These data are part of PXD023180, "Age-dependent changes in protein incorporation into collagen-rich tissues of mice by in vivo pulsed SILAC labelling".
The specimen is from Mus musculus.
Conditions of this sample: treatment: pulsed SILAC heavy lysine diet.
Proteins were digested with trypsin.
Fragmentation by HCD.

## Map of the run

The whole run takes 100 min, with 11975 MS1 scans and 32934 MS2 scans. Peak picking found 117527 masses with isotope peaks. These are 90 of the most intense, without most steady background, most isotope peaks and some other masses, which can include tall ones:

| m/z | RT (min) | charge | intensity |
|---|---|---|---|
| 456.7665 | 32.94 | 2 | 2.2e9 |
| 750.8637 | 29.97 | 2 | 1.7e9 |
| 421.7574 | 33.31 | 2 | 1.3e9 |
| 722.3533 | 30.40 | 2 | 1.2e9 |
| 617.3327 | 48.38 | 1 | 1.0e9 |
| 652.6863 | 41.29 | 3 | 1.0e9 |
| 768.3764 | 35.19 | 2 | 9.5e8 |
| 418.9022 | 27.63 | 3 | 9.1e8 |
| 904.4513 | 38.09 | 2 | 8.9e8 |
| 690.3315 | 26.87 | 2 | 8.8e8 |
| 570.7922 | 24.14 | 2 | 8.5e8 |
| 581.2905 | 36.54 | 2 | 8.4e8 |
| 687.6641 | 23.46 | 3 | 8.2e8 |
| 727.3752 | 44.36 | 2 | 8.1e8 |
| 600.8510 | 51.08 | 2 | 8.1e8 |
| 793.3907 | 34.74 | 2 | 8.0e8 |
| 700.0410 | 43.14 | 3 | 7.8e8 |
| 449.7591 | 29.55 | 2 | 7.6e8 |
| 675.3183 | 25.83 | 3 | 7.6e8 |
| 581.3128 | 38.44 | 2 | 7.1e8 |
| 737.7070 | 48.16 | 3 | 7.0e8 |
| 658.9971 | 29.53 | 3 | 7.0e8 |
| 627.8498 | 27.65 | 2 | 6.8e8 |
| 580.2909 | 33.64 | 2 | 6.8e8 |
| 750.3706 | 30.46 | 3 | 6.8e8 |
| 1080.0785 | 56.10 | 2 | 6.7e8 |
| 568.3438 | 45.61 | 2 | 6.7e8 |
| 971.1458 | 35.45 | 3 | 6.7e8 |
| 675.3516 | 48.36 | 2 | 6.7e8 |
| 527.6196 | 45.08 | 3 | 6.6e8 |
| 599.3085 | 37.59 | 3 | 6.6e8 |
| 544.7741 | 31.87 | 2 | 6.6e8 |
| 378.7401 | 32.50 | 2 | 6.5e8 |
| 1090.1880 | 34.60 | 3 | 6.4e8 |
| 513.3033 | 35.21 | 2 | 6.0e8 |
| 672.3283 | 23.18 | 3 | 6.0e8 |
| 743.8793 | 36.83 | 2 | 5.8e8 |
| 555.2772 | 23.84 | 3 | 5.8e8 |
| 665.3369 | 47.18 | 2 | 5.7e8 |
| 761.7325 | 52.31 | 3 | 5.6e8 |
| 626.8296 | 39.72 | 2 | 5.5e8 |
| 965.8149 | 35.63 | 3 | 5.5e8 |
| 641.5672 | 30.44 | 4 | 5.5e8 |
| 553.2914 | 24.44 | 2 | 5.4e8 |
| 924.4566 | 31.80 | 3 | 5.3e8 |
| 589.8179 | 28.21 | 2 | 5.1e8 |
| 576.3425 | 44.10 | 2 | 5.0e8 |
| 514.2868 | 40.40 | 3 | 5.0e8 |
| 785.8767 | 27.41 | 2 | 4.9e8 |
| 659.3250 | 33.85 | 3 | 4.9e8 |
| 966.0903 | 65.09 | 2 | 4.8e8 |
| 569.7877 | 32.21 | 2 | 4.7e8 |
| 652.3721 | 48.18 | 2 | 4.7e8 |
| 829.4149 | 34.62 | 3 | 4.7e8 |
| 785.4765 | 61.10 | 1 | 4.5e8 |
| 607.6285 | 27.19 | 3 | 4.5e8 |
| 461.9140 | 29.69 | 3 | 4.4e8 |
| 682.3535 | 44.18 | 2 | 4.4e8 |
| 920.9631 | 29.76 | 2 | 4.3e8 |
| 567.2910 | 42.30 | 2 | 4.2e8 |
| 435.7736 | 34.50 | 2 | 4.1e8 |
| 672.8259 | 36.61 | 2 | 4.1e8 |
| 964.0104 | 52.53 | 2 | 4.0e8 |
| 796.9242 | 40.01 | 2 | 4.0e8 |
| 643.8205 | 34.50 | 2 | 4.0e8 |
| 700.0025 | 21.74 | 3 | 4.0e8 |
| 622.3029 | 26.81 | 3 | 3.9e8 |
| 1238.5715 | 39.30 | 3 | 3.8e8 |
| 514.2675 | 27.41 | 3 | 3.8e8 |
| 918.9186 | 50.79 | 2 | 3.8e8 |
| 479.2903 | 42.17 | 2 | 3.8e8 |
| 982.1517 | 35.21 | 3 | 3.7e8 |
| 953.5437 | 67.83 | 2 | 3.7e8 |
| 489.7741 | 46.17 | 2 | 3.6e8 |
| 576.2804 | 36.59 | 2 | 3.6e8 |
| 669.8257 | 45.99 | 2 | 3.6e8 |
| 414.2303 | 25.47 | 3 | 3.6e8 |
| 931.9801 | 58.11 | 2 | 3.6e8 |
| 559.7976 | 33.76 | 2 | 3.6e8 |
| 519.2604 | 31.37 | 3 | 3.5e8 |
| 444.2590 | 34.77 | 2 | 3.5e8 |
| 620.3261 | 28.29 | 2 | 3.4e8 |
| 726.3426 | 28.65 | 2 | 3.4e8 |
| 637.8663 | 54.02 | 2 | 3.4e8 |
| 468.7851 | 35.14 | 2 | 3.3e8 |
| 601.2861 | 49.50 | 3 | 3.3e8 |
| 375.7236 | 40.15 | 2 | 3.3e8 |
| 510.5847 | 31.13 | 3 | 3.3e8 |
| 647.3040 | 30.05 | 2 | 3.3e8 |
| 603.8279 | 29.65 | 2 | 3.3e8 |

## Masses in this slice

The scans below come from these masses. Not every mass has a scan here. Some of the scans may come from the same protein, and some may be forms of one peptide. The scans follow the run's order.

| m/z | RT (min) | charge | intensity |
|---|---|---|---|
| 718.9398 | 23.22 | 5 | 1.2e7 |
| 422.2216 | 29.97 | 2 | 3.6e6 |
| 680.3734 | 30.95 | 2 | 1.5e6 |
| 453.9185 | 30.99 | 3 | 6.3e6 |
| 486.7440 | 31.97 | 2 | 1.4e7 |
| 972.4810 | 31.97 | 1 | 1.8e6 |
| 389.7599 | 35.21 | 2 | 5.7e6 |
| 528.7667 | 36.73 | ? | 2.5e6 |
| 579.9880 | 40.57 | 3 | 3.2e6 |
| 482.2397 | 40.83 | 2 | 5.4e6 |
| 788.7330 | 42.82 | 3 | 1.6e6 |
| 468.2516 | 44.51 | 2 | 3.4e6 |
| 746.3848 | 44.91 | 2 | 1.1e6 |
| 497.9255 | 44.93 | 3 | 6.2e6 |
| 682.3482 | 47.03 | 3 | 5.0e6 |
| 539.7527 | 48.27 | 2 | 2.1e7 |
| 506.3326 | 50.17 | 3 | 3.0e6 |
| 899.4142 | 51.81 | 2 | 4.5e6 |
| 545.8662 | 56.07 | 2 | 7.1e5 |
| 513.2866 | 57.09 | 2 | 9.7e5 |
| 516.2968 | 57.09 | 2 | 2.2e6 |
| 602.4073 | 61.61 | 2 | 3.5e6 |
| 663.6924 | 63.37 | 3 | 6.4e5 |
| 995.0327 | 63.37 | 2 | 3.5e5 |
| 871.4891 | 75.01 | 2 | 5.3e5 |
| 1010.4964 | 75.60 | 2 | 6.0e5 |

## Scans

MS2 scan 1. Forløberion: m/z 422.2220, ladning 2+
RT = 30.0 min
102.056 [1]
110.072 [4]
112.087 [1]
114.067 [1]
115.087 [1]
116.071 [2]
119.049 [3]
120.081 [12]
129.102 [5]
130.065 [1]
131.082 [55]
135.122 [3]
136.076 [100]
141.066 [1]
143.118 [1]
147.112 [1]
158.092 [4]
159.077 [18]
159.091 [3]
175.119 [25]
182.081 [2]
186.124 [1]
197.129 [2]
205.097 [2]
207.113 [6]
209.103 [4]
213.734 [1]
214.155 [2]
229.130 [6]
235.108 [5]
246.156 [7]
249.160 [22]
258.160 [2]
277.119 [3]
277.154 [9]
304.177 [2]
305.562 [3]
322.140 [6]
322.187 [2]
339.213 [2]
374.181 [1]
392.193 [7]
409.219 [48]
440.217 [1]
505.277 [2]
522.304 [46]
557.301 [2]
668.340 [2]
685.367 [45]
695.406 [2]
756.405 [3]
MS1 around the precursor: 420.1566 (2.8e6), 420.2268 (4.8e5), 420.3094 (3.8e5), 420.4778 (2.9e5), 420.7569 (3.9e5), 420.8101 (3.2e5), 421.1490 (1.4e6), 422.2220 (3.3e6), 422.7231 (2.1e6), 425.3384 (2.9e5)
Matched peaks: 136.08 (Imm-Y); 131.08 (a(2)); 409.22 (y(3)); 522.30 (y(4)); 685.37 (y(5)); 175.12 (y(1)); 249.16 (int YL-CO); 159.08 (b(2)); 277.15 (int YL); 246.16 (y(2)); 392.19 (y(3)-NH3); 207.11 (int AY-CO); 229.13 (y(2)-NH3); 322.14 (b(3)); 235.11 (int AY); 158.09 (y(1)-NH3); 756.41 (y(6)); 505.28 (y(4)-NH3); 668.34 (y(5)-NH3); 440.22 (int YLY); 141.07 (b(2)-H2O); 112.09 (Imm-R-NH3)
Sequences that fit:
1. SAYLYAR	0.99
From: Mimecan (Ogn, Q62000)

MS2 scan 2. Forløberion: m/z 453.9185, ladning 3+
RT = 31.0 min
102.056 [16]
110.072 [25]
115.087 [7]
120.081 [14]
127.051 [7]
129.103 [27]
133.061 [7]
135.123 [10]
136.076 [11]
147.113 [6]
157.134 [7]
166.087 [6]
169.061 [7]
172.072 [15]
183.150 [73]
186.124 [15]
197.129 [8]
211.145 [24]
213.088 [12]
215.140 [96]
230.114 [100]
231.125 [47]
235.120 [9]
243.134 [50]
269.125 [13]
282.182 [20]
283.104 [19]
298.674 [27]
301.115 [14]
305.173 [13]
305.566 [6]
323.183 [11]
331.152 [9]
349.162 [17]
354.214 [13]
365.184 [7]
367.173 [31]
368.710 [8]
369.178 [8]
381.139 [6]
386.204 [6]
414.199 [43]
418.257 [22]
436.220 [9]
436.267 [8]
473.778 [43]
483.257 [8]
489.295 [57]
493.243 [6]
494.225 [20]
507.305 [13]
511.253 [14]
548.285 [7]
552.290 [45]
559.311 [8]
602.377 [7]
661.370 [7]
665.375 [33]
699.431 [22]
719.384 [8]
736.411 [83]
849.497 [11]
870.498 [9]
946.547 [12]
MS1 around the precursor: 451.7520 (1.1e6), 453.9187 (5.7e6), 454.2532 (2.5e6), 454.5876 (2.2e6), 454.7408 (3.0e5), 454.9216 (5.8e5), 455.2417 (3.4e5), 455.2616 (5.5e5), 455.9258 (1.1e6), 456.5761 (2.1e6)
Matched peaks: 230.11 (y(2)); 215.14 (a(2)); 736.41 (y(7)); 183.15 (int PI-CO); 243.13 (b(2)); 552.29 (y(5)); 414.20 (b(4)); 473.78 (y(9)++); 665.38 (y(6)); 367.17 (y(3)); 110.07 (Imm-H); 211.15 (int PI); 282.18 (int PIA); 494.23 (b(5)-NH3); 283.10 (int EGN-H2O); 349.16 (y(3)-H2O); 102.06 (Imm-E); 172.07 (int GN); 186.12 (int GK); 511.25 (b(5)); 301.12 (int EGN); 269.13 (int GNP); 946.55 (y(9)); 213.09 (y(2)-NH3); 849.50 (y(8)); 323.18 (int GKH); 235.12 (int HP); 436.27 (int LGKH); 719.38 (y(7)-NH3); 483.26 (a(5)); 559.31 (y(11)++); 368.71 (y(7)++); 133.06 (y(1)); 386.20 (a(4)); 493.24 (b(5)-H2O)
Sequences that fit:
1. LEGNPIALGKHPN	0.99
From: Mimecan (Ogn, Q62000)

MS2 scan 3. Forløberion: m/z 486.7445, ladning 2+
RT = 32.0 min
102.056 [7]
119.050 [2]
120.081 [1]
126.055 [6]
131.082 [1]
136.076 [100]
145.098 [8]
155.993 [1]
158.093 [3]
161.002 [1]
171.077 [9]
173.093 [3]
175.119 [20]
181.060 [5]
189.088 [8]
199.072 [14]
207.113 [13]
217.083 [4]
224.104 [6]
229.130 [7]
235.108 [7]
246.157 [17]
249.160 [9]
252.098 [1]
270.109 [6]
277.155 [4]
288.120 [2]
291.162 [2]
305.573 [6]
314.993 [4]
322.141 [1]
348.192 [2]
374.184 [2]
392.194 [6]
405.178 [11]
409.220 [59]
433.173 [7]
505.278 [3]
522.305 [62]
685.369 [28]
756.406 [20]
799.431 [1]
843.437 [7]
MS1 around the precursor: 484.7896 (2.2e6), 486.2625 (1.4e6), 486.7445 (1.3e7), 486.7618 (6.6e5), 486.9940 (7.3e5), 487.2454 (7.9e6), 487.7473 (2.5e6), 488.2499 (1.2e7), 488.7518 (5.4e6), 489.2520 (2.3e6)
Compared with scan 1, this peptide measures about 129.05 Da heavier. The peaks in common include that scan's y(1), y(2), y(3), y(4), y(5) and y(6). Shifted by that mass: scan 1's b(2) to 288.12 (b(3) here).
Matched peaks: 136.08 (Imm-Y); 522.31 (y(4)); 409.22 (y(3)); 685.37 (y(5)); 756.41 (y(6)); 175.12 (y(1)); 246.16 (y(2)); 199.07 (b(2)-H2O); 207.11 (int AY-CO); 249.16 (int YL-CO); 189.09 (a(2)); 229.13 (y(2)-NH3); 235.11 (int AY); 433.17 (b(4)-H2O); 102.06 (a(1)); 843.44 (y(7)); 392.19 (y(3)-NH3); 270.11 (b(3)-H2O); 277.16 (int YL); 217.08 (b(2)); 158.09 (y(1)-NH3); 505.28 (y(4)-NH3); 348.19 (int AYL); 288.12 (b(3)); 322.14 (int SAY)
Sequences that fit:
1. ESAYLYAR	0.99
From: Mimecan (Ogn, Q62000)

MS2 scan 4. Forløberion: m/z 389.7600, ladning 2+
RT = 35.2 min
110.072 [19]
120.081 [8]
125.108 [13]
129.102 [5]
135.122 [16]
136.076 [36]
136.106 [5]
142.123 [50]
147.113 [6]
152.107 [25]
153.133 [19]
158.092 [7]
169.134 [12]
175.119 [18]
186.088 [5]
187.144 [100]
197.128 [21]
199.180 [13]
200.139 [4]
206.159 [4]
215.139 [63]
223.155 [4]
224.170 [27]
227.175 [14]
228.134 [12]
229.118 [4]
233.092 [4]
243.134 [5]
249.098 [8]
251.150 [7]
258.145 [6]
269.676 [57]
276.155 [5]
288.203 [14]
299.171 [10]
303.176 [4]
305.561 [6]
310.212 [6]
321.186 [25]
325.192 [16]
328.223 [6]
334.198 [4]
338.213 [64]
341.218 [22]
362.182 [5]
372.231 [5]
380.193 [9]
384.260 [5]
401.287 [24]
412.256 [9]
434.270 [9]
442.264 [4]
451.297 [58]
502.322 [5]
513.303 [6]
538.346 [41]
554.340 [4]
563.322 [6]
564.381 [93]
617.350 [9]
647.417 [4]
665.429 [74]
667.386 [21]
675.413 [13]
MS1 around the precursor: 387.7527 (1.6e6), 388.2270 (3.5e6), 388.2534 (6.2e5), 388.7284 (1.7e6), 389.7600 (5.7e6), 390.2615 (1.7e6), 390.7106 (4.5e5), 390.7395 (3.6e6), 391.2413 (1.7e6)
Matched peaks: 187.14 (a(2)); 564.38 (y(5)); 665.43 (y(6)); 338.21 (y(3)); 215.14 (b(2)); 451.30 (y(4)); 224.17 (y(2)); 321.19 (y(3)-NH3); 341.22 (int LLN); 197.13 (b(2)-H2O); 153.13 (y(1)); 135.12 (y(1)-H2O); 227.18 (int LL); 199.18 (int LL-CO); 228.13 (int LN); 299.17 (int LNA); 412.26 (int LLNA); 434.27 (y(4)-NH3); 158.09 (int NA-CO); 328.22 (b(3)); 310.21 (b(3)-H2O); 136.11 (y(1)-NH3); 186.09 (int NA); 647.42 (y(6)-H2O); 442.26 (int TLLN); 200.14 (int LN-CO); 206.16 (y(2)-H2O)
Sequences that fit:
1. LTLLNAK(+6)	0.99
From: Mimecan (Ogn, Q62000)

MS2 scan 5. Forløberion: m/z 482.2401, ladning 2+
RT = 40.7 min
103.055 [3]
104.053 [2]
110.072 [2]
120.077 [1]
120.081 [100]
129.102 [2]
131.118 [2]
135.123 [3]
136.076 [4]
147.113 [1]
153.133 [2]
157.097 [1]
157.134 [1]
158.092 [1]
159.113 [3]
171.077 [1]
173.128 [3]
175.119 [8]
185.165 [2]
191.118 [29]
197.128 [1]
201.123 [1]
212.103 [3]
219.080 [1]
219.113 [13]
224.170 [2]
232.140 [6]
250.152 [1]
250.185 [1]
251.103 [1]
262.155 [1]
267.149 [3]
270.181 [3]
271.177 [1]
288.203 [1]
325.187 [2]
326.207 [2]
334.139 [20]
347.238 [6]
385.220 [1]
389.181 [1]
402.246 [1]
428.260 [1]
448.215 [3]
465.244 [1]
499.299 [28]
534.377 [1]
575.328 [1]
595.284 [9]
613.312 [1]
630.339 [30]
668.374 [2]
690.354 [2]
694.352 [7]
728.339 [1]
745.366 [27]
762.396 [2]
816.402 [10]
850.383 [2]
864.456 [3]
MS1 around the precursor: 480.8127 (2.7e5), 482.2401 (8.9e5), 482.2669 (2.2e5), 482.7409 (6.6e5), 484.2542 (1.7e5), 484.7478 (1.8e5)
Matched peaks: 120.08 (Imm-F); 630.34 (y(5)); 191.12 (a(2)); 499.30 (y(4)); 745.37 (y(6)); 334.14 (b(3)); 219.11 (b(2)); 816.40 (y(7)); 175.12 (y(1)); 212.10 (int PN); 104.05 (Imm-M); 325.19 (int PNL); 250.15 (y(4)++); 158.09 (y(1)-NH3); 385.22 (y(3)-NH3); 613.31 (y(5)-NH3); 402.25 (y(3)); 288.20 (y(2)); 728.34 (y(6)-NH3); 271.18 (y(2)-NH3)
Sequences that fit:
1. FADMPNLR	0.99
From: Mimecan (Ogn, Q62000)

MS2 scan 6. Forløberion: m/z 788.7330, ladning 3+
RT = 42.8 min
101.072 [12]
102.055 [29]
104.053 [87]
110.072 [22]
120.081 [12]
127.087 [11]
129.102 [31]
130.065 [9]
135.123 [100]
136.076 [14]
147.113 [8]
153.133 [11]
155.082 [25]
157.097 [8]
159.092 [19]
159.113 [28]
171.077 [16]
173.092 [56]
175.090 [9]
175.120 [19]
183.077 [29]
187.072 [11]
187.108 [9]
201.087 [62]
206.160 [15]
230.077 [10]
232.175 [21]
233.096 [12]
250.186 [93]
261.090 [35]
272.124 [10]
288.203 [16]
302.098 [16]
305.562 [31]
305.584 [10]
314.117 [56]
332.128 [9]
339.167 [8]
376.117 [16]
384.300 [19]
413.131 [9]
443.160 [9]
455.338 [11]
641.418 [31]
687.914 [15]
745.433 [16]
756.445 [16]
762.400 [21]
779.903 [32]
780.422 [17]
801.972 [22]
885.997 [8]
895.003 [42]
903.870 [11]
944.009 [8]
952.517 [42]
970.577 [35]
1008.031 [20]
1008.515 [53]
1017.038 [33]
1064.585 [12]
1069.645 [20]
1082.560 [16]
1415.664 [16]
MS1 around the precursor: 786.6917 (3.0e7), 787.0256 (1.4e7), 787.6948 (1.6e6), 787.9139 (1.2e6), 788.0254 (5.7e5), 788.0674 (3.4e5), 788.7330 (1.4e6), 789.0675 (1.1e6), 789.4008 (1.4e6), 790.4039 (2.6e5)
Matched peaks: 135.12 (y(1)-H2O); 250.19 (y(2)); 104.05 (Imm-M); 201.09 (b(2)); 173.09 (a(2)); 314.12 (b(3)-H2O); 952.52 (y(17)++); 895.00 (y(16)++); 970.58 (y(8)); 261.09 (int ME); 1017.04 (y(18)++); 641.42 (y(5)); 183.08 (b(2)-H2O); 102.06 (a(1)); 801.97 (y(14)++); 232.18 (y(2)-H2O); 1069.65 (y(9)); 1008.03 (y(18)-H2O++); 384.30 (y(3)); 159.09 (Imm-W); 1082.56 (y(19)++); 302.10 (int EDG); 745.43 (y(13)++); 376.12 (int MED); 756.45 (y(6)); 206.16 (int AK(+6)); 687.91 (y(12)++); 233.10 (int ME-CO); 455.34 (y(4)); 187.07 (int GE); 153.13 (y(1)); 332.13 (b(3)); 443.16 (b(4)-H2O); 944.01 (y(17)-NH3++); 886.00 (y(16)-H2O++)
Sequences that fit:
1. EAMEDGEIDGNK(+6)VTLDWAK(+6)PK(+6)	0.99
From: Nucleolin (Ncl, P09405)

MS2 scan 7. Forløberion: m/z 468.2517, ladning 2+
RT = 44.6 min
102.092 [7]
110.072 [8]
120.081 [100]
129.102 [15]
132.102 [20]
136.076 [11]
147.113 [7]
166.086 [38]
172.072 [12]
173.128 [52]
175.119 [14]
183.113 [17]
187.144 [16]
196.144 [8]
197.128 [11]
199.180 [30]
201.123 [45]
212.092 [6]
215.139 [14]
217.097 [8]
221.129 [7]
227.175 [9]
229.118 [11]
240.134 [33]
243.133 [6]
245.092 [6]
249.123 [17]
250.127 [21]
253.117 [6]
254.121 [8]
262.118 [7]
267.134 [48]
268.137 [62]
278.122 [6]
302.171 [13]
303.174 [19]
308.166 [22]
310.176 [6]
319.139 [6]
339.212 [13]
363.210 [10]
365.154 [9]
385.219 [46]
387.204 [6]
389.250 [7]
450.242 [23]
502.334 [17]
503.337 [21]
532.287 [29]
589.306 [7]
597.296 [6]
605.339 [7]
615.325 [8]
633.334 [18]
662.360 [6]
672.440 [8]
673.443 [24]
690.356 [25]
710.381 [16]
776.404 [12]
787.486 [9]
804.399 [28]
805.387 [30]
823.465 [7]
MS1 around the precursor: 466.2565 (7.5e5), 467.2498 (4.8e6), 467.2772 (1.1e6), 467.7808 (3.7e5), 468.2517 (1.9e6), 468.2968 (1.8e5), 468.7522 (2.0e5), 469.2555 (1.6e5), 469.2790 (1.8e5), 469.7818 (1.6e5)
Matched peaks: 120.08 (Imm-F); 385.22 (b(3)); 532.29 (b(4)); 804.40 (b(7)); 690.36 (b(6)); 308.17 (b(5)-H2O++); 132.10 (y(1)); 633.33 (b(5)); 776.40 (a(7)); 229.12 (y(2)-NH3); 615.33 (b(5)-H2O); 605.34 (a(5)); 662.36 (a(6))
Sequences that fit:
1. RLDFTGNL	0.98
From: Mimecan (Ogn, Q62000)

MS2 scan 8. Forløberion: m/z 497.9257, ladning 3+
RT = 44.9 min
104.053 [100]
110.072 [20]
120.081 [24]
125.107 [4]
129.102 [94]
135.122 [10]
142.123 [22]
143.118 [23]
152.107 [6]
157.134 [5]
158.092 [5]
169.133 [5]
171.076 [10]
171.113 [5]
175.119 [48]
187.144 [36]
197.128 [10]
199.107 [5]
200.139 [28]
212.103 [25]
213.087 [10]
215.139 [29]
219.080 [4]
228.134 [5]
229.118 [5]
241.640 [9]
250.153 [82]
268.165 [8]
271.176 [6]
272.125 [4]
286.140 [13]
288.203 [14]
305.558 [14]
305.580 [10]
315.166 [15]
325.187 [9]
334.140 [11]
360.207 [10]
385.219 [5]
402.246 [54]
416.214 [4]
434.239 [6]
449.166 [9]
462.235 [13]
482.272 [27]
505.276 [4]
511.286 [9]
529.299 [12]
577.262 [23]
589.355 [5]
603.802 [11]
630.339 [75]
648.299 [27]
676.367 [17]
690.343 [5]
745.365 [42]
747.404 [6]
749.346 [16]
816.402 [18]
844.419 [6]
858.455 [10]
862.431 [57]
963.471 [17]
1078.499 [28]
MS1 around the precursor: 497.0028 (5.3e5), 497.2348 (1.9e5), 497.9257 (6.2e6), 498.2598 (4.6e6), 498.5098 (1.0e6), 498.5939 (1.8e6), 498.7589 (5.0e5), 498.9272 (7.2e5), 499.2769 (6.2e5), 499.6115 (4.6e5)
Compared with scan 5, the neutral mass is about 528.29 Da heavier. Recurring here: scan 5's y(1), y(2), y(3), y(4)++, y(5), y(6) and y(7). Shifted by that mass: that scan's b(2) to 747.40 (b(7) here), b(3) to 862.43 (b(8) here).
Matched peaks: 104.05 (Imm-M); 250.15 (y(4)++); 630.34 (y(5)); 862.43 (b(8)); 402.25 (y(3)); 175.12 (y(1)); 745.37 (y(6)); 187.14 (a(2)); 215.14 (b(2)); 200.14 (int AK); 1078.50 (y(9)); 482.27 (y(4)-NH3); 212.10 (int PN); 120.08 (Imm-F); 816.40 (y(7)); 963.47 (y(8)); 676.37 (b(6)); 315.17 (int AKD); 288.20 (y(2)); 462.24 (int AKDF); 529.30 (b(5)); 603.80 (y(10)++); 334.14 (int DFA); 197.13 (b(2)-H2O); 449.17 (int DFAD); 325.19 (int PNL); 241.64 (y(4)-NH3++); 511.29 (b(5)-H2O); 268.17 (b(3)-H2O); 844.42 (b(8)-H2O); 747.40 (b(7)); 271.18 (y(2)-NH3); 385.22 (y(3)-NH3); 158.09 (y(1)-NH3); 228.13 (int NL); 416.21 (int TAKD)
Sequences that fit:
1. LTAKDFADMPNLR	0.99
From: Mimecan (Ogn, Q62000)

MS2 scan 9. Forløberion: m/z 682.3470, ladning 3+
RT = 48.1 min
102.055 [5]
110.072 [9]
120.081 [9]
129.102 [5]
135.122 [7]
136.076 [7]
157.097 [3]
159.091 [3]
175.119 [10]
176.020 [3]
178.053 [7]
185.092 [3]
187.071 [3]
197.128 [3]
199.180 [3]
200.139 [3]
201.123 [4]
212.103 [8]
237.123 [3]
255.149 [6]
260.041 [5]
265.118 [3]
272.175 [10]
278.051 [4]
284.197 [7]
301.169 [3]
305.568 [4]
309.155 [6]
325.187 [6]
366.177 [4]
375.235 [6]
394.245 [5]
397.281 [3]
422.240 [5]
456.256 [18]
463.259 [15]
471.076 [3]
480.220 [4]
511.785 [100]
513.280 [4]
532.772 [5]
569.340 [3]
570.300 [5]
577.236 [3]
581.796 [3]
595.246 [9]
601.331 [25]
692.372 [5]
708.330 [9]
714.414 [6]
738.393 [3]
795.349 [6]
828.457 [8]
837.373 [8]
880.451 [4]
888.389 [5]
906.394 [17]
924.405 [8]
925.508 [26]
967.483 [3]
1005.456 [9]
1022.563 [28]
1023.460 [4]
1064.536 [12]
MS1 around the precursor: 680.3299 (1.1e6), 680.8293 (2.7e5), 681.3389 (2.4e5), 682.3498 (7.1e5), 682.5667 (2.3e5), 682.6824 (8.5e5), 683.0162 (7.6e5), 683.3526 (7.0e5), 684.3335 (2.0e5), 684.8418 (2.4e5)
Matched peaks: 511.79 (y(9)++); 1022.56 (y(9)); 925.51 (y(8)); 601.33 (y(5)); 906.39 (b(8)-H2O); 463.26 (y(8)++); 175.12 (y(1)); 110.07 (Imm-H); 595.25 (b(5)); 1005.46 (b(9)-H2O); 708.33 (b(6)); 212.10 (int PN); 924.41 (b(8)); 828.46 (y(7)); 837.37 (b(7)); 714.41 (y(6)); 309.16 (int PPN); 375.24 (y(3)); 325.19 (int PNL); 102.06 (Imm-E); 422.24 (int PPNL); 480.22 (b(4)); 201.12 (a(2)); 366.18 (b(3)); 301.17 (y(5)++); 197.13 (int VP); 577.24 (b(5)-H2O)
Sequences that fit:
1. LDHNDLESVPPNLPESLR	0.99
From: Mimecan (Ogn, Q62000)

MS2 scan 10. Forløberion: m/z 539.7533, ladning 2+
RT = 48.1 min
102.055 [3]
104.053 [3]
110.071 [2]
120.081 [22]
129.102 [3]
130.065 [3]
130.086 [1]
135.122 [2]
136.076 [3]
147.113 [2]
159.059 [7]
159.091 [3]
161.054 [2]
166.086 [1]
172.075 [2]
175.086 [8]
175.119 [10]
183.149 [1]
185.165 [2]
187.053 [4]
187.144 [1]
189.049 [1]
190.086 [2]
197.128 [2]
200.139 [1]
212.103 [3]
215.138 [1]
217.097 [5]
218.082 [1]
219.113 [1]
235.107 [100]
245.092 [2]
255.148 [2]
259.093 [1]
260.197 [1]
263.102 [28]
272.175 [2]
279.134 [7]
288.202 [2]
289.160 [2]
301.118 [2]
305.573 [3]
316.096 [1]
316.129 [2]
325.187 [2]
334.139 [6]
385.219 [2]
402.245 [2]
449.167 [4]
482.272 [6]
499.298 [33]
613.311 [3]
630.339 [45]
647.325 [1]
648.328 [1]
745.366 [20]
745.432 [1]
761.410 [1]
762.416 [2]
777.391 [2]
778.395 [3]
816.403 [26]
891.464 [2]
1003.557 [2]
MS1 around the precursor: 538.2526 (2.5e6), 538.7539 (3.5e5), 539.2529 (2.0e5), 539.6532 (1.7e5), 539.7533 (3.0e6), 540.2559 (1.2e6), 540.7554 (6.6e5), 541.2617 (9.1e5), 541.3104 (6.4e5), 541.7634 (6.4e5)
Compared with scan 5, the neutral mass is about 115.03 Da heavier. Recurring here: scan 5's y(1), y(2), y(3), y(4), y(5), y(6) and y(7). Shifted by that mass: scan 5's b(2) to 334.14 (b(3) here), b(3) to 449.17 (b(4) here).
Matched peaks: 235.11 (a(2)); 630.34 (y(5)); 499.30 (y(4)); 263.10 (b(2)); 816.40 (y(7)); 120.08 (Imm-F); 745.37 (y(6)); 175.12 (y(1)); 482.27 (y(4)-NH3); 334.14 (b(3)); 449.17 (b(4)); 104.05 (Imm-M); 212.10 (int PN); 613.31 (y(5)-NH3); 325.19 (int PNL); 288.20 (y(2)); 385.22 (y(3)-NH3); 316.13 (b(3)-H2O); 245.09 (b(2)-H2O); 402.25 (y(3)); 219.11 (int FA)
Sequences that fit:
1. DFADMPNLR	0.99
From: Mimecan (Ogn, Q62000)

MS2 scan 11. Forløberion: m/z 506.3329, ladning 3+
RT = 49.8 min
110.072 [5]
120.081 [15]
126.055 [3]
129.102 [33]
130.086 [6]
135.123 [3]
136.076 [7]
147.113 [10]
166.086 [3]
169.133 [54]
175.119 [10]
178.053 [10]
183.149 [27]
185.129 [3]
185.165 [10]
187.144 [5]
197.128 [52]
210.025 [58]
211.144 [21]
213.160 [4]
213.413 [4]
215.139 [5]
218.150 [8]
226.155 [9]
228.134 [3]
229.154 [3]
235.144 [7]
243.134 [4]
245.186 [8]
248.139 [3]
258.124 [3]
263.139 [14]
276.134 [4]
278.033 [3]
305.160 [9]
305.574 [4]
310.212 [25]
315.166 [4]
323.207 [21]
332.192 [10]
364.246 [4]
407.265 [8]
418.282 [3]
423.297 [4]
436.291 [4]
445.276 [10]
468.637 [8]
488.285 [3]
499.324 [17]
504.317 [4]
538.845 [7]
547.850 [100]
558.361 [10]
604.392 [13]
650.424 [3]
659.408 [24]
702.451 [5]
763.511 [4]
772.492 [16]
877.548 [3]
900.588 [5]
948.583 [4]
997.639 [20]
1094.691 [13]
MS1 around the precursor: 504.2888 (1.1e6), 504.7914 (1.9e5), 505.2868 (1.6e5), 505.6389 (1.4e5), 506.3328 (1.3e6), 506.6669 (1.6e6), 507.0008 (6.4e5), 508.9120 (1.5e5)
Matched peaks: 547.85 (y(10)++); 169.13 (int PV-CO); 197.13 (int PV); 129.10 (y(1)-H2O); 183.15 (a(2)); 310.21 (b(3)); 659.41 (y(6)); 323.21 (int PPK); 211.14 (b(2)); 997.64 (y(9)); 499.32 (y(9)++); 772.49 (y(7)); 604.39 (y(11)++); 1094.69 (y(10)); 558.36 (y(5)); 147.11 (y(1)); 332.19 (y(3)); 445.28 (y(4)); 185.17 (int VL-CO); 226.16 (int PK); 407.27 (int PVLP); 468.64 (y(13)+++); 218.15 (y(2)); 538.85 (y(10)-H2O++); 130.09 (y(1)-NH3); 215.14 (int LT); 702.45 (y(13)++); 900.59 (y(8)); 187.14 (int LT-CO); 364.25 (b(7)-H2O++); 504.32 (int PVLPP); 423.30 (b(4)); 315.17 (y(3)-NH3); 213.16 (int VL); 436.29 (int LPPK); 228.13 (int LN); 650.42 (b(12)++)
Sequences that fit:
1. LPVLPPKLTLLNAK	0.99
From: Mimecan (Ogn, Q62000)

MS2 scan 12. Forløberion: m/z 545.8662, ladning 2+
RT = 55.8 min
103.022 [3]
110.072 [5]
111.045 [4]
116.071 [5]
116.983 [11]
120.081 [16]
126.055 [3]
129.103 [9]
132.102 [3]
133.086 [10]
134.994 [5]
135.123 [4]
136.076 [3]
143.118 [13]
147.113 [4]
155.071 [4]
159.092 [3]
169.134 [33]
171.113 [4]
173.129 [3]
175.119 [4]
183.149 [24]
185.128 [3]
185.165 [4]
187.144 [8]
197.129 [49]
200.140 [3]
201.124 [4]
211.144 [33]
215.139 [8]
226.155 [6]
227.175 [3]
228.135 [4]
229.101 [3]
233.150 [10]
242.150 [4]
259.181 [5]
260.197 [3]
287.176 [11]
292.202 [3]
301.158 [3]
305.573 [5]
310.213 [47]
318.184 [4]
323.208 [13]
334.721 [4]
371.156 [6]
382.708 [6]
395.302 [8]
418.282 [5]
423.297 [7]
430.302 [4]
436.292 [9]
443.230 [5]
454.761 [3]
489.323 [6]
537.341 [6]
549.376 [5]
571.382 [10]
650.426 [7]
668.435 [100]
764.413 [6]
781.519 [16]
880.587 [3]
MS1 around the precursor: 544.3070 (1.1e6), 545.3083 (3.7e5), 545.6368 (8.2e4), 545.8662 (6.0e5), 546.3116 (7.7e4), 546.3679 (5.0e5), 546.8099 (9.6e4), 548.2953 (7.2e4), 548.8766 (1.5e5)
Against scan 11, the neutral mass is about 426.26 Da lighter. The peaks in common include that scan's b(2), b(3) and b(4). Shifted by that mass, divided by the ion's charge: scan 11's y(5) to 132.10 (y(1) here), y(6) to 233.15 (y(2) here), y(9) to 571.38 (y(5) here), y(10) to 668.44 (y(6) here), y(10)++ to 334.72 (y(6)++ here).
Matched peaks: 668.44 (y(6)); 197.13 (int PV); 310.21 (b(3)); 169.13 (int PV-CO); 211.14 (b(2)); 183.15 (a(2)); 781.52 (y(7)); 323.21 (int PPK); 571.38 (y(5)); 233.15 (y(2)); 436.29 (int LPPK); 215.14 (y(2)-H2O); 395.30 (a(4)); 423.30 (b(4)); 650.43 (y(6)-H2O); 537.34 (int PPKLT); 226.16 (int PK); 489.32 (y(9)++); 334.72 (y(6)++); 292.20 (b(3)-H2O); 880.59 (y(8)); 132.10 (y(1))
Sequences that fit:
1. LPVLPPKLTL	0.99
From: Mimecan (Ogn, Q62000)

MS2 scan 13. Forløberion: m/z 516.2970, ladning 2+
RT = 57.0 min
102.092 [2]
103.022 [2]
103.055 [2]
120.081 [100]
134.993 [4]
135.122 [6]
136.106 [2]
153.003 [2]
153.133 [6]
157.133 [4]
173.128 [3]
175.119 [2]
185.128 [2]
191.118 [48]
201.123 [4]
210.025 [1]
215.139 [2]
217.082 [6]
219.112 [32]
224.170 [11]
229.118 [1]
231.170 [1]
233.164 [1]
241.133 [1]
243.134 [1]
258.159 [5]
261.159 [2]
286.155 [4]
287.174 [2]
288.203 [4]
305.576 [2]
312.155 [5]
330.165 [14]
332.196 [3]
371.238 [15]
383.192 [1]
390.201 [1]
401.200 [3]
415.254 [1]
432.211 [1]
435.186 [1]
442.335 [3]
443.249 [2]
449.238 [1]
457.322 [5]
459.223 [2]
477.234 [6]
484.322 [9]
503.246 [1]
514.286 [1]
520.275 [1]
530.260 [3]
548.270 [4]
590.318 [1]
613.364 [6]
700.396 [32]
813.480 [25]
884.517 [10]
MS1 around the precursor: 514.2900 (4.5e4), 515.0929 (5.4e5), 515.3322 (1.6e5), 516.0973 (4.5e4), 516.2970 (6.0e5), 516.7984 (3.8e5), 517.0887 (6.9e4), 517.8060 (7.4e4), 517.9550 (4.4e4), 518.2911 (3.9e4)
Matched peaks: 120.08 (Imm-F); 191.12 (a(2)); 219.11 (b(2)); 700.40 (y(6)); 813.48 (y(7)); 371.24 (y(3)); 330.17 (int ISE); 224.17 (y(2)); 884.52 (y(8)); 484.32 (y(4)); 135.12 (y(1)-H2O); 613.36 (y(5)); 217.08 (int SE); 153.13 (y(1)); 477.23 (int SELF); 312.16 (int ISE-H2O); 548.27 (b(5)); 201.12 (int IS); 157.13 (int AI-CO); 530.26 (b(5)-H2O); 173.13 (int IS-CO); 401.20 (int AISE); 332.20 (b(3)); 443.25 (int ISEL); 136.11 (y(1)-NH3); 261.16 (int LF); 215.14 (int EL-CO); 185.13 (int AI); 520.28 (a(5)); 243.13 (int EL); 390.20 (int ELF); 233.16 (int LF-CO)
Sequences that fit:
1. FAISELFAK(+6)	0.99
From: Nucleolin (Ncl, P09405)

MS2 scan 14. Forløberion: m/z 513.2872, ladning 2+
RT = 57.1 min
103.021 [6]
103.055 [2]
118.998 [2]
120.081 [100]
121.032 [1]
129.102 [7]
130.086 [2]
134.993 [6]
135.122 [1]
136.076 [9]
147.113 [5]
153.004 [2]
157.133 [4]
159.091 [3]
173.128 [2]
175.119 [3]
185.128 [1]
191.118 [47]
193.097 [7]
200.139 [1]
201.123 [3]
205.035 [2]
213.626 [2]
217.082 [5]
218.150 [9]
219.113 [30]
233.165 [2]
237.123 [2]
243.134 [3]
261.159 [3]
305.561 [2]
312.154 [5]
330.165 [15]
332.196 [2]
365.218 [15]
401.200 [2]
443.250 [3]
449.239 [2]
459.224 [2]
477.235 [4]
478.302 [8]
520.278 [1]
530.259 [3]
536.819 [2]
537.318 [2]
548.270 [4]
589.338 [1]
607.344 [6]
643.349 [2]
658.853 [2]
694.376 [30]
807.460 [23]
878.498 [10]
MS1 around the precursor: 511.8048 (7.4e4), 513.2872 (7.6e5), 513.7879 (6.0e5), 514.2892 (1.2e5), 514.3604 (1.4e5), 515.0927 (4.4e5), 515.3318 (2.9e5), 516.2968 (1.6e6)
Compared with scan 13, this peptide measures about 6.02 Da lighter. Recurring here: that scan's b(2), b(3) and b(5). Shifted by that mass: scan 13's y(1) to 147.11, y(2) to 218.15, y(3) to 365.22, y(4) to 478.30, y(5) to 607.34.
Matched peaks: 120.08 (Imm-F); 191.12 (a(2)); 694.38 (y(6)); 219.11 (b(2)); 807.46 (y(7)); 330.17 (int ISE); 365.22 (y(3)); 878.50 (y(8)); 218.15 (y(2)); 478.30 (y(4)); 129.10 (y(1)-H2O); 607.34 (y(5)); 217.08 (int SE); 147.11 (y(1)); 312.15 (int ISE-H2O); 477.24 (int SELF); 548.27 (b(5)); 157.13 (int AI-CO); 201.12 (y(2)-NH3); 530.26 (b(5)-H2O); 261.16 (int LF); 443.25 (int ISEL); 243.13 (int EL); 401.20 (int AISE); 130.09 (y(1)-NH3); 332.20 (b(3)); 233.17 (int LF-CO); 643.35 (b(6)-H2O); 200.14 (y(2)-H2O); 589.34 (y(5)-H2O); 185.13 (int AI); 520.28 (a(5))
Sequences that fit:
1. FAISELFAK	0.99
From: Nucleolin (Ncl, P09405)

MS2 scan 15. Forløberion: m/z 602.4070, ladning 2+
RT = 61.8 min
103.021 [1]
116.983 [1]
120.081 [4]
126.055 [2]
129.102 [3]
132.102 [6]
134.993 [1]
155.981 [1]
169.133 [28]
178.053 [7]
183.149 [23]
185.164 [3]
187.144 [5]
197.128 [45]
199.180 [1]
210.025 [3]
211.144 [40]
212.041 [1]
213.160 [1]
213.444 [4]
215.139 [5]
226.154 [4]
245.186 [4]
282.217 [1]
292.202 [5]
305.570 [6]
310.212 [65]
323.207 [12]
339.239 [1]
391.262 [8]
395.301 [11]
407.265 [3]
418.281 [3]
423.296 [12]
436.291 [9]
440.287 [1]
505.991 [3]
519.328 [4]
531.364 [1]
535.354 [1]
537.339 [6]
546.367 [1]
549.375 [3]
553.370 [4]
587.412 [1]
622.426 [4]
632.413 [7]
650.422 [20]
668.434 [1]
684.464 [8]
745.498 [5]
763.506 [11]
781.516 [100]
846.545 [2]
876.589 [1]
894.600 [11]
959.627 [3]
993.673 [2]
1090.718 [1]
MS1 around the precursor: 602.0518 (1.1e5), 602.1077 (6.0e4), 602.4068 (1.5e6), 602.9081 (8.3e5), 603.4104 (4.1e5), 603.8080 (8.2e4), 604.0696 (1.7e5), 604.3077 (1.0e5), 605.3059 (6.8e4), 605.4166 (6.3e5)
Against scan 12, the neutral mass is about 113.08 Da heavier. The peaks in common include that scan's b(2), b(3), b(4) and y(1). Shifted by that mass, divided by the ion's charge: scan 12's y(5) to 684.46 (y(6) here), y(6) to 781.52 (y(7) here), y(6)++ to 391.26 (y(7)++ here), y(7) to 894.60 (y(8) here), y(8) to 993.67 (y(9) here).
Matched peaks: 781.52 (y(7)); 310.21 (b(3)); 197.13 (int PV); 211.14 (b(2)); 169.13 (int PV-CO); 183.15 (a(2)); 650.42 (int PPKLTL); 423.30 (b(4)); 323.21 (int PPK); 894.60 (y(8)); 395.30 (a(4)); 763.51 (y(7)-H2O); 436.29 (int LPPK); 391.26 (y(7)++); 684.46 (y(6)); 632.41 (int PVLPPK); 537.34 (int PPKLT); 132.10 (y(1)); 215.14 (int LT); 745.50 (b(7)); 292.20 (b(3)-H2O); 187.14 (int LT-CO); 553.37 (int PKLTL); 226.15 (int PK); 245.19 (y(2)); 959.63 (b(9)); 407.27 (int PVLP); 185.16 (int VL-CO); 993.67 (y(9)); 282.22 (a(3)); 587.41 (y(5)); 1090.72 (y(10)); 876.59 (y(8)-H2O); 440.29 (int PKLT); 339.24 (int PKL); 213.16 (int VL)
Sequences that fit:
1. LPVLPPKLTLL	0.99
From: Mimecan (Ogn, Q62000)

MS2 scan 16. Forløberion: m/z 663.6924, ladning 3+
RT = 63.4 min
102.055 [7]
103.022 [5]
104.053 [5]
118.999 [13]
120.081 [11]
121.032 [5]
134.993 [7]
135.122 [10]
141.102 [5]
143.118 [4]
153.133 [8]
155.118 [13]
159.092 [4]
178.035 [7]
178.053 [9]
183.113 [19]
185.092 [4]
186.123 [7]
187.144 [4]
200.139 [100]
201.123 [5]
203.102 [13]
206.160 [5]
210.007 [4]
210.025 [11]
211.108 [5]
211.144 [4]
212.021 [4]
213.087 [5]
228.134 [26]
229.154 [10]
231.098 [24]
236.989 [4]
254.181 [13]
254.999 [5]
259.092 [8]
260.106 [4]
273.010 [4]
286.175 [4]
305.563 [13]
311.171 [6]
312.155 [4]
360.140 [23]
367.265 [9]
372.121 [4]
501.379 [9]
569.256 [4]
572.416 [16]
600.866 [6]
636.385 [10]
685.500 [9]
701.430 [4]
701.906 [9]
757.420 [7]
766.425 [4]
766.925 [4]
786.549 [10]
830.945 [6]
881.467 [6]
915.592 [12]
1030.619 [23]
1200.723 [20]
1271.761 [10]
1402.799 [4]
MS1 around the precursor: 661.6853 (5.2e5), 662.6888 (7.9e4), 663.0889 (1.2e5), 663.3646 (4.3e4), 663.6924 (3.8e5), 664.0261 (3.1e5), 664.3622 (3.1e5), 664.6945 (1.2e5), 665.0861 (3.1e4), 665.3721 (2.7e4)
Matched peaks: 200.14 (a(2)); 228.13 (b(2)); 231.10 (int TE); 360.14 (int TEE); 1030.62 (y(9)); 1200.72 (y(11)); 203.10 (int TE-CO); 915.59 (y(8)); 786.55 (y(7)); 636.39 (y(12)++); 1271.76 (y(12)); 701.91 (y(13)++); 259.09 (int EE); 757.42 (y(14)-H2O++); 102.06 (Imm-E); 311.17 (b(3)-H2O); 600.87 (y(11)++); 881.47 (y(16)++); 830.95 (y(15)++); 211.11 (b(2)-NH3); 213.09 (int TE-H2O); 104.05 (Imm-M); 766.93 (y(14)++ iso1); 1402.80 (y(13)); 260.11 (int MAG); 766.43 (y(14)++); 312.16 (b(3)-NH3); 569.26 (b(5)-H2O)
Sequences that fit:
1. NLTEEMAGLDEIIAKLTK	0.99
From: Myosin-6 (Myh6, Q02566)

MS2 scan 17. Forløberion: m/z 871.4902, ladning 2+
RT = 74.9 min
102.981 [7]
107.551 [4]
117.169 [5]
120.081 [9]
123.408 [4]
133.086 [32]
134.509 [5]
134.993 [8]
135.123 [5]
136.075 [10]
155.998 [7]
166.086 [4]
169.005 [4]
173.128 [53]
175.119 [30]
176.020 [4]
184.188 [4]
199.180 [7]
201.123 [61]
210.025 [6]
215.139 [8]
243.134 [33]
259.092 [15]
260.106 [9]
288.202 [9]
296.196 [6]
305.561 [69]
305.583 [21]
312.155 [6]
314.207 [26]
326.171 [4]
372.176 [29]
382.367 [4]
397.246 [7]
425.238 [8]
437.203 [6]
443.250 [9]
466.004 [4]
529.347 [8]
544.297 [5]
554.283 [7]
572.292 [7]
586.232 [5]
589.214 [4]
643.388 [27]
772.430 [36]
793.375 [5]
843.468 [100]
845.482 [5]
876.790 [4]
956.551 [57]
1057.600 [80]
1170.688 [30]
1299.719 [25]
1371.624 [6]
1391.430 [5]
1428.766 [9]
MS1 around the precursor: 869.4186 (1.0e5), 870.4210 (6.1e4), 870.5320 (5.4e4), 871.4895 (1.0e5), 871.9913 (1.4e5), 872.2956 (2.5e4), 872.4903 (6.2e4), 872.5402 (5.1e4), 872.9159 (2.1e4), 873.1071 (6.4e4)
Matched peaks: 843.47 (y(7)); 1057.60 (y(9)); 201.12 (b(2)); 956.55 (y(8)); 173.13 (a(2)); 772.43 (y(6)); 243.13 (int LE); 175.12 (y(1)); 1170.69 (y(10)); 372.18 (int LEE); 643.39 (y(5)); 314.21 (b(3)); 1299.72 (y(11)); 259.09 (int EE); 1428.77 (y(12)); 443.25 (b(4)); 288.20 (y(2)); 529.35 (y(4)); 425.24 (b(4)-H2O); 215.14 (int LT); 554.28 (b(5)-H2O); 572.29 (b(5)); 296.20 (b(3)-H2O); 544.30 (a(5))
Sequences that fit:
1. SLLEELTLAENQLLR	0.99
From: Mimecan (Ogn, Q62000)

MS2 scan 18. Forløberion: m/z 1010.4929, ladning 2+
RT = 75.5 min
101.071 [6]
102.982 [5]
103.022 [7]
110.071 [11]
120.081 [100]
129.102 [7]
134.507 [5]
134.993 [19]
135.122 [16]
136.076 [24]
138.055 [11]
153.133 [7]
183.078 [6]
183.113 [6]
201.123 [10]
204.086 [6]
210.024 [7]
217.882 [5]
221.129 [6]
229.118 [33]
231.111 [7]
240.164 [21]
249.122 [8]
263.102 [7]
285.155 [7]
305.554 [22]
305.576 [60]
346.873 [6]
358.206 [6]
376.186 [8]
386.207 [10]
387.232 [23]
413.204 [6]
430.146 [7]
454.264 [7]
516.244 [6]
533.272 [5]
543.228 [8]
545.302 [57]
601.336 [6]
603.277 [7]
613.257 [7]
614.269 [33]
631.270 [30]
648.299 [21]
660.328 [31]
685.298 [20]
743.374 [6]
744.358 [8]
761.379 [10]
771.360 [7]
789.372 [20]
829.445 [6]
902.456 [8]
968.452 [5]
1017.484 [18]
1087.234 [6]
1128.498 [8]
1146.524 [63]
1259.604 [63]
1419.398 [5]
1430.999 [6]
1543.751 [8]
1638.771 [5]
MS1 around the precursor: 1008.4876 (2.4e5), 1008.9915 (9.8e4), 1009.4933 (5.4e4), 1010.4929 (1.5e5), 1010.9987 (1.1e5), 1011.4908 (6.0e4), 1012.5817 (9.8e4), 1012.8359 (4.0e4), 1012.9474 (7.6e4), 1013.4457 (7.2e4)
Matched peaks: 120.08 (Imm-F); 1146.52 (y(10)); 1259.60 (y(11)); 545.30 (y(5)); 229.12 (b(2)); 660.33 (y(6)); 631.27 (b(6)-NH3); 387.23 (y(3)); 240.16 (y(2)); 648.30 (b(6)); 789.37 (y(7)); 1017.48 (y(9)); 135.12 (y(1)-H2O); 201.12 (a(2)); 761.38 (b(7)); 376.19 (b(3)); 1543.75 (y(14)); 902.46 (y(8)); 744.36 (b(7)-NH3); 249.12 (int FT); 263.10 (int DF); 285.16 (int GNL); 153.13 (y(1)); 231.11 (int FT-H2O); 771.36 (y(7)-H2O); 743.37 (b(7)-H2O); 516.24 (b(5)-H2O); 221.13 (int FT-CO)
Sequences that fit:
1. LDFTGNLIEDIEDGTFSK(+6)	0.99
From: Mimecan (Ogn, Q62000)

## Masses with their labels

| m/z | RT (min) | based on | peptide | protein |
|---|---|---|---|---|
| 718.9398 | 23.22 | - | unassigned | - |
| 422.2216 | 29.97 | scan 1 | SAYLYAR | Ogn |
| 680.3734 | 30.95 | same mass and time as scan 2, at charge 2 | LEGNPIALGKHPN | Ogn |
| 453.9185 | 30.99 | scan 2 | LEGNPIALGKHPN | Ogn |
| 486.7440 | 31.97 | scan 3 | ESAYLYAR | Ogn |
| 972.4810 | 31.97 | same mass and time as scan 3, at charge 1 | ESAYLYAR | Ogn |
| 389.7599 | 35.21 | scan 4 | LTLLNAK(+6) | Ogn |
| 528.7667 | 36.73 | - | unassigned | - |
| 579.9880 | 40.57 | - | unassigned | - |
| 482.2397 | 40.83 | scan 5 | FADMPNLR | Ogn |
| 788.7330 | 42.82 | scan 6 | EAMEDGEIDGNK(+6)VTLDWAK(+6)PK(+6) | Ncl |
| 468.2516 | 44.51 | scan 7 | RLDFTGNL | Ogn |
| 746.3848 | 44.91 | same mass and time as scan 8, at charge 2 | LTAKDFADMPNLR | Ogn |
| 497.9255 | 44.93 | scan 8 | LTAKDFADMPNLR | Ogn |
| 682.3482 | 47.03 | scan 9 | LDHNDLESVPPNLPESLR | Ogn |
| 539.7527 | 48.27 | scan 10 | DFADMPNLR | Ogn |
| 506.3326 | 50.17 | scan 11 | LPVLPPKLTLLNAK | Ogn |
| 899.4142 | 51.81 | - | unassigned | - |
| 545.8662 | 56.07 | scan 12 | LPVLPPKLTL | Ogn |
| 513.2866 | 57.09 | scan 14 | FAISELFAK | Ncl |
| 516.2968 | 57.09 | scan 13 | FAISELFAK(+6) | Ncl |
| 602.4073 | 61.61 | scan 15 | LPVLPPKLTLL | Ogn |
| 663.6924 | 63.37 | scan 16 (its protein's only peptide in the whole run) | NLTEEMAGLDEIIAKLTK | Myh6 (rests on one peptide) |
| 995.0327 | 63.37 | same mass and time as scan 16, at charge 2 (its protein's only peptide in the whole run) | NLTEEMAGLDEIIAKLTK | Myh6 (rests on one peptide) |
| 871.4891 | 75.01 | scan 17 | SLLEELTLAENQLLR | Ogn |
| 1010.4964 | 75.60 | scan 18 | LDFTGNLIEDIEDGTFSK(+6) | Ogn |

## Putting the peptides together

- Scans 1, 2, 3, 4, 5, 7, 8, 9, 10, 11, 12, 15, 17 and 18: 14 peptides of Mimecan (Ogn, Q62000). These scans cover residues 120-127, 134-165, 167-195, 220-237 and 272-284 of its 298 residues.
- Scans 6, 13 and 14: 2 peptides of Nucleolin (Ncl, P09405). These scans cover residues 327-335 and 625-645 of its 707 residues.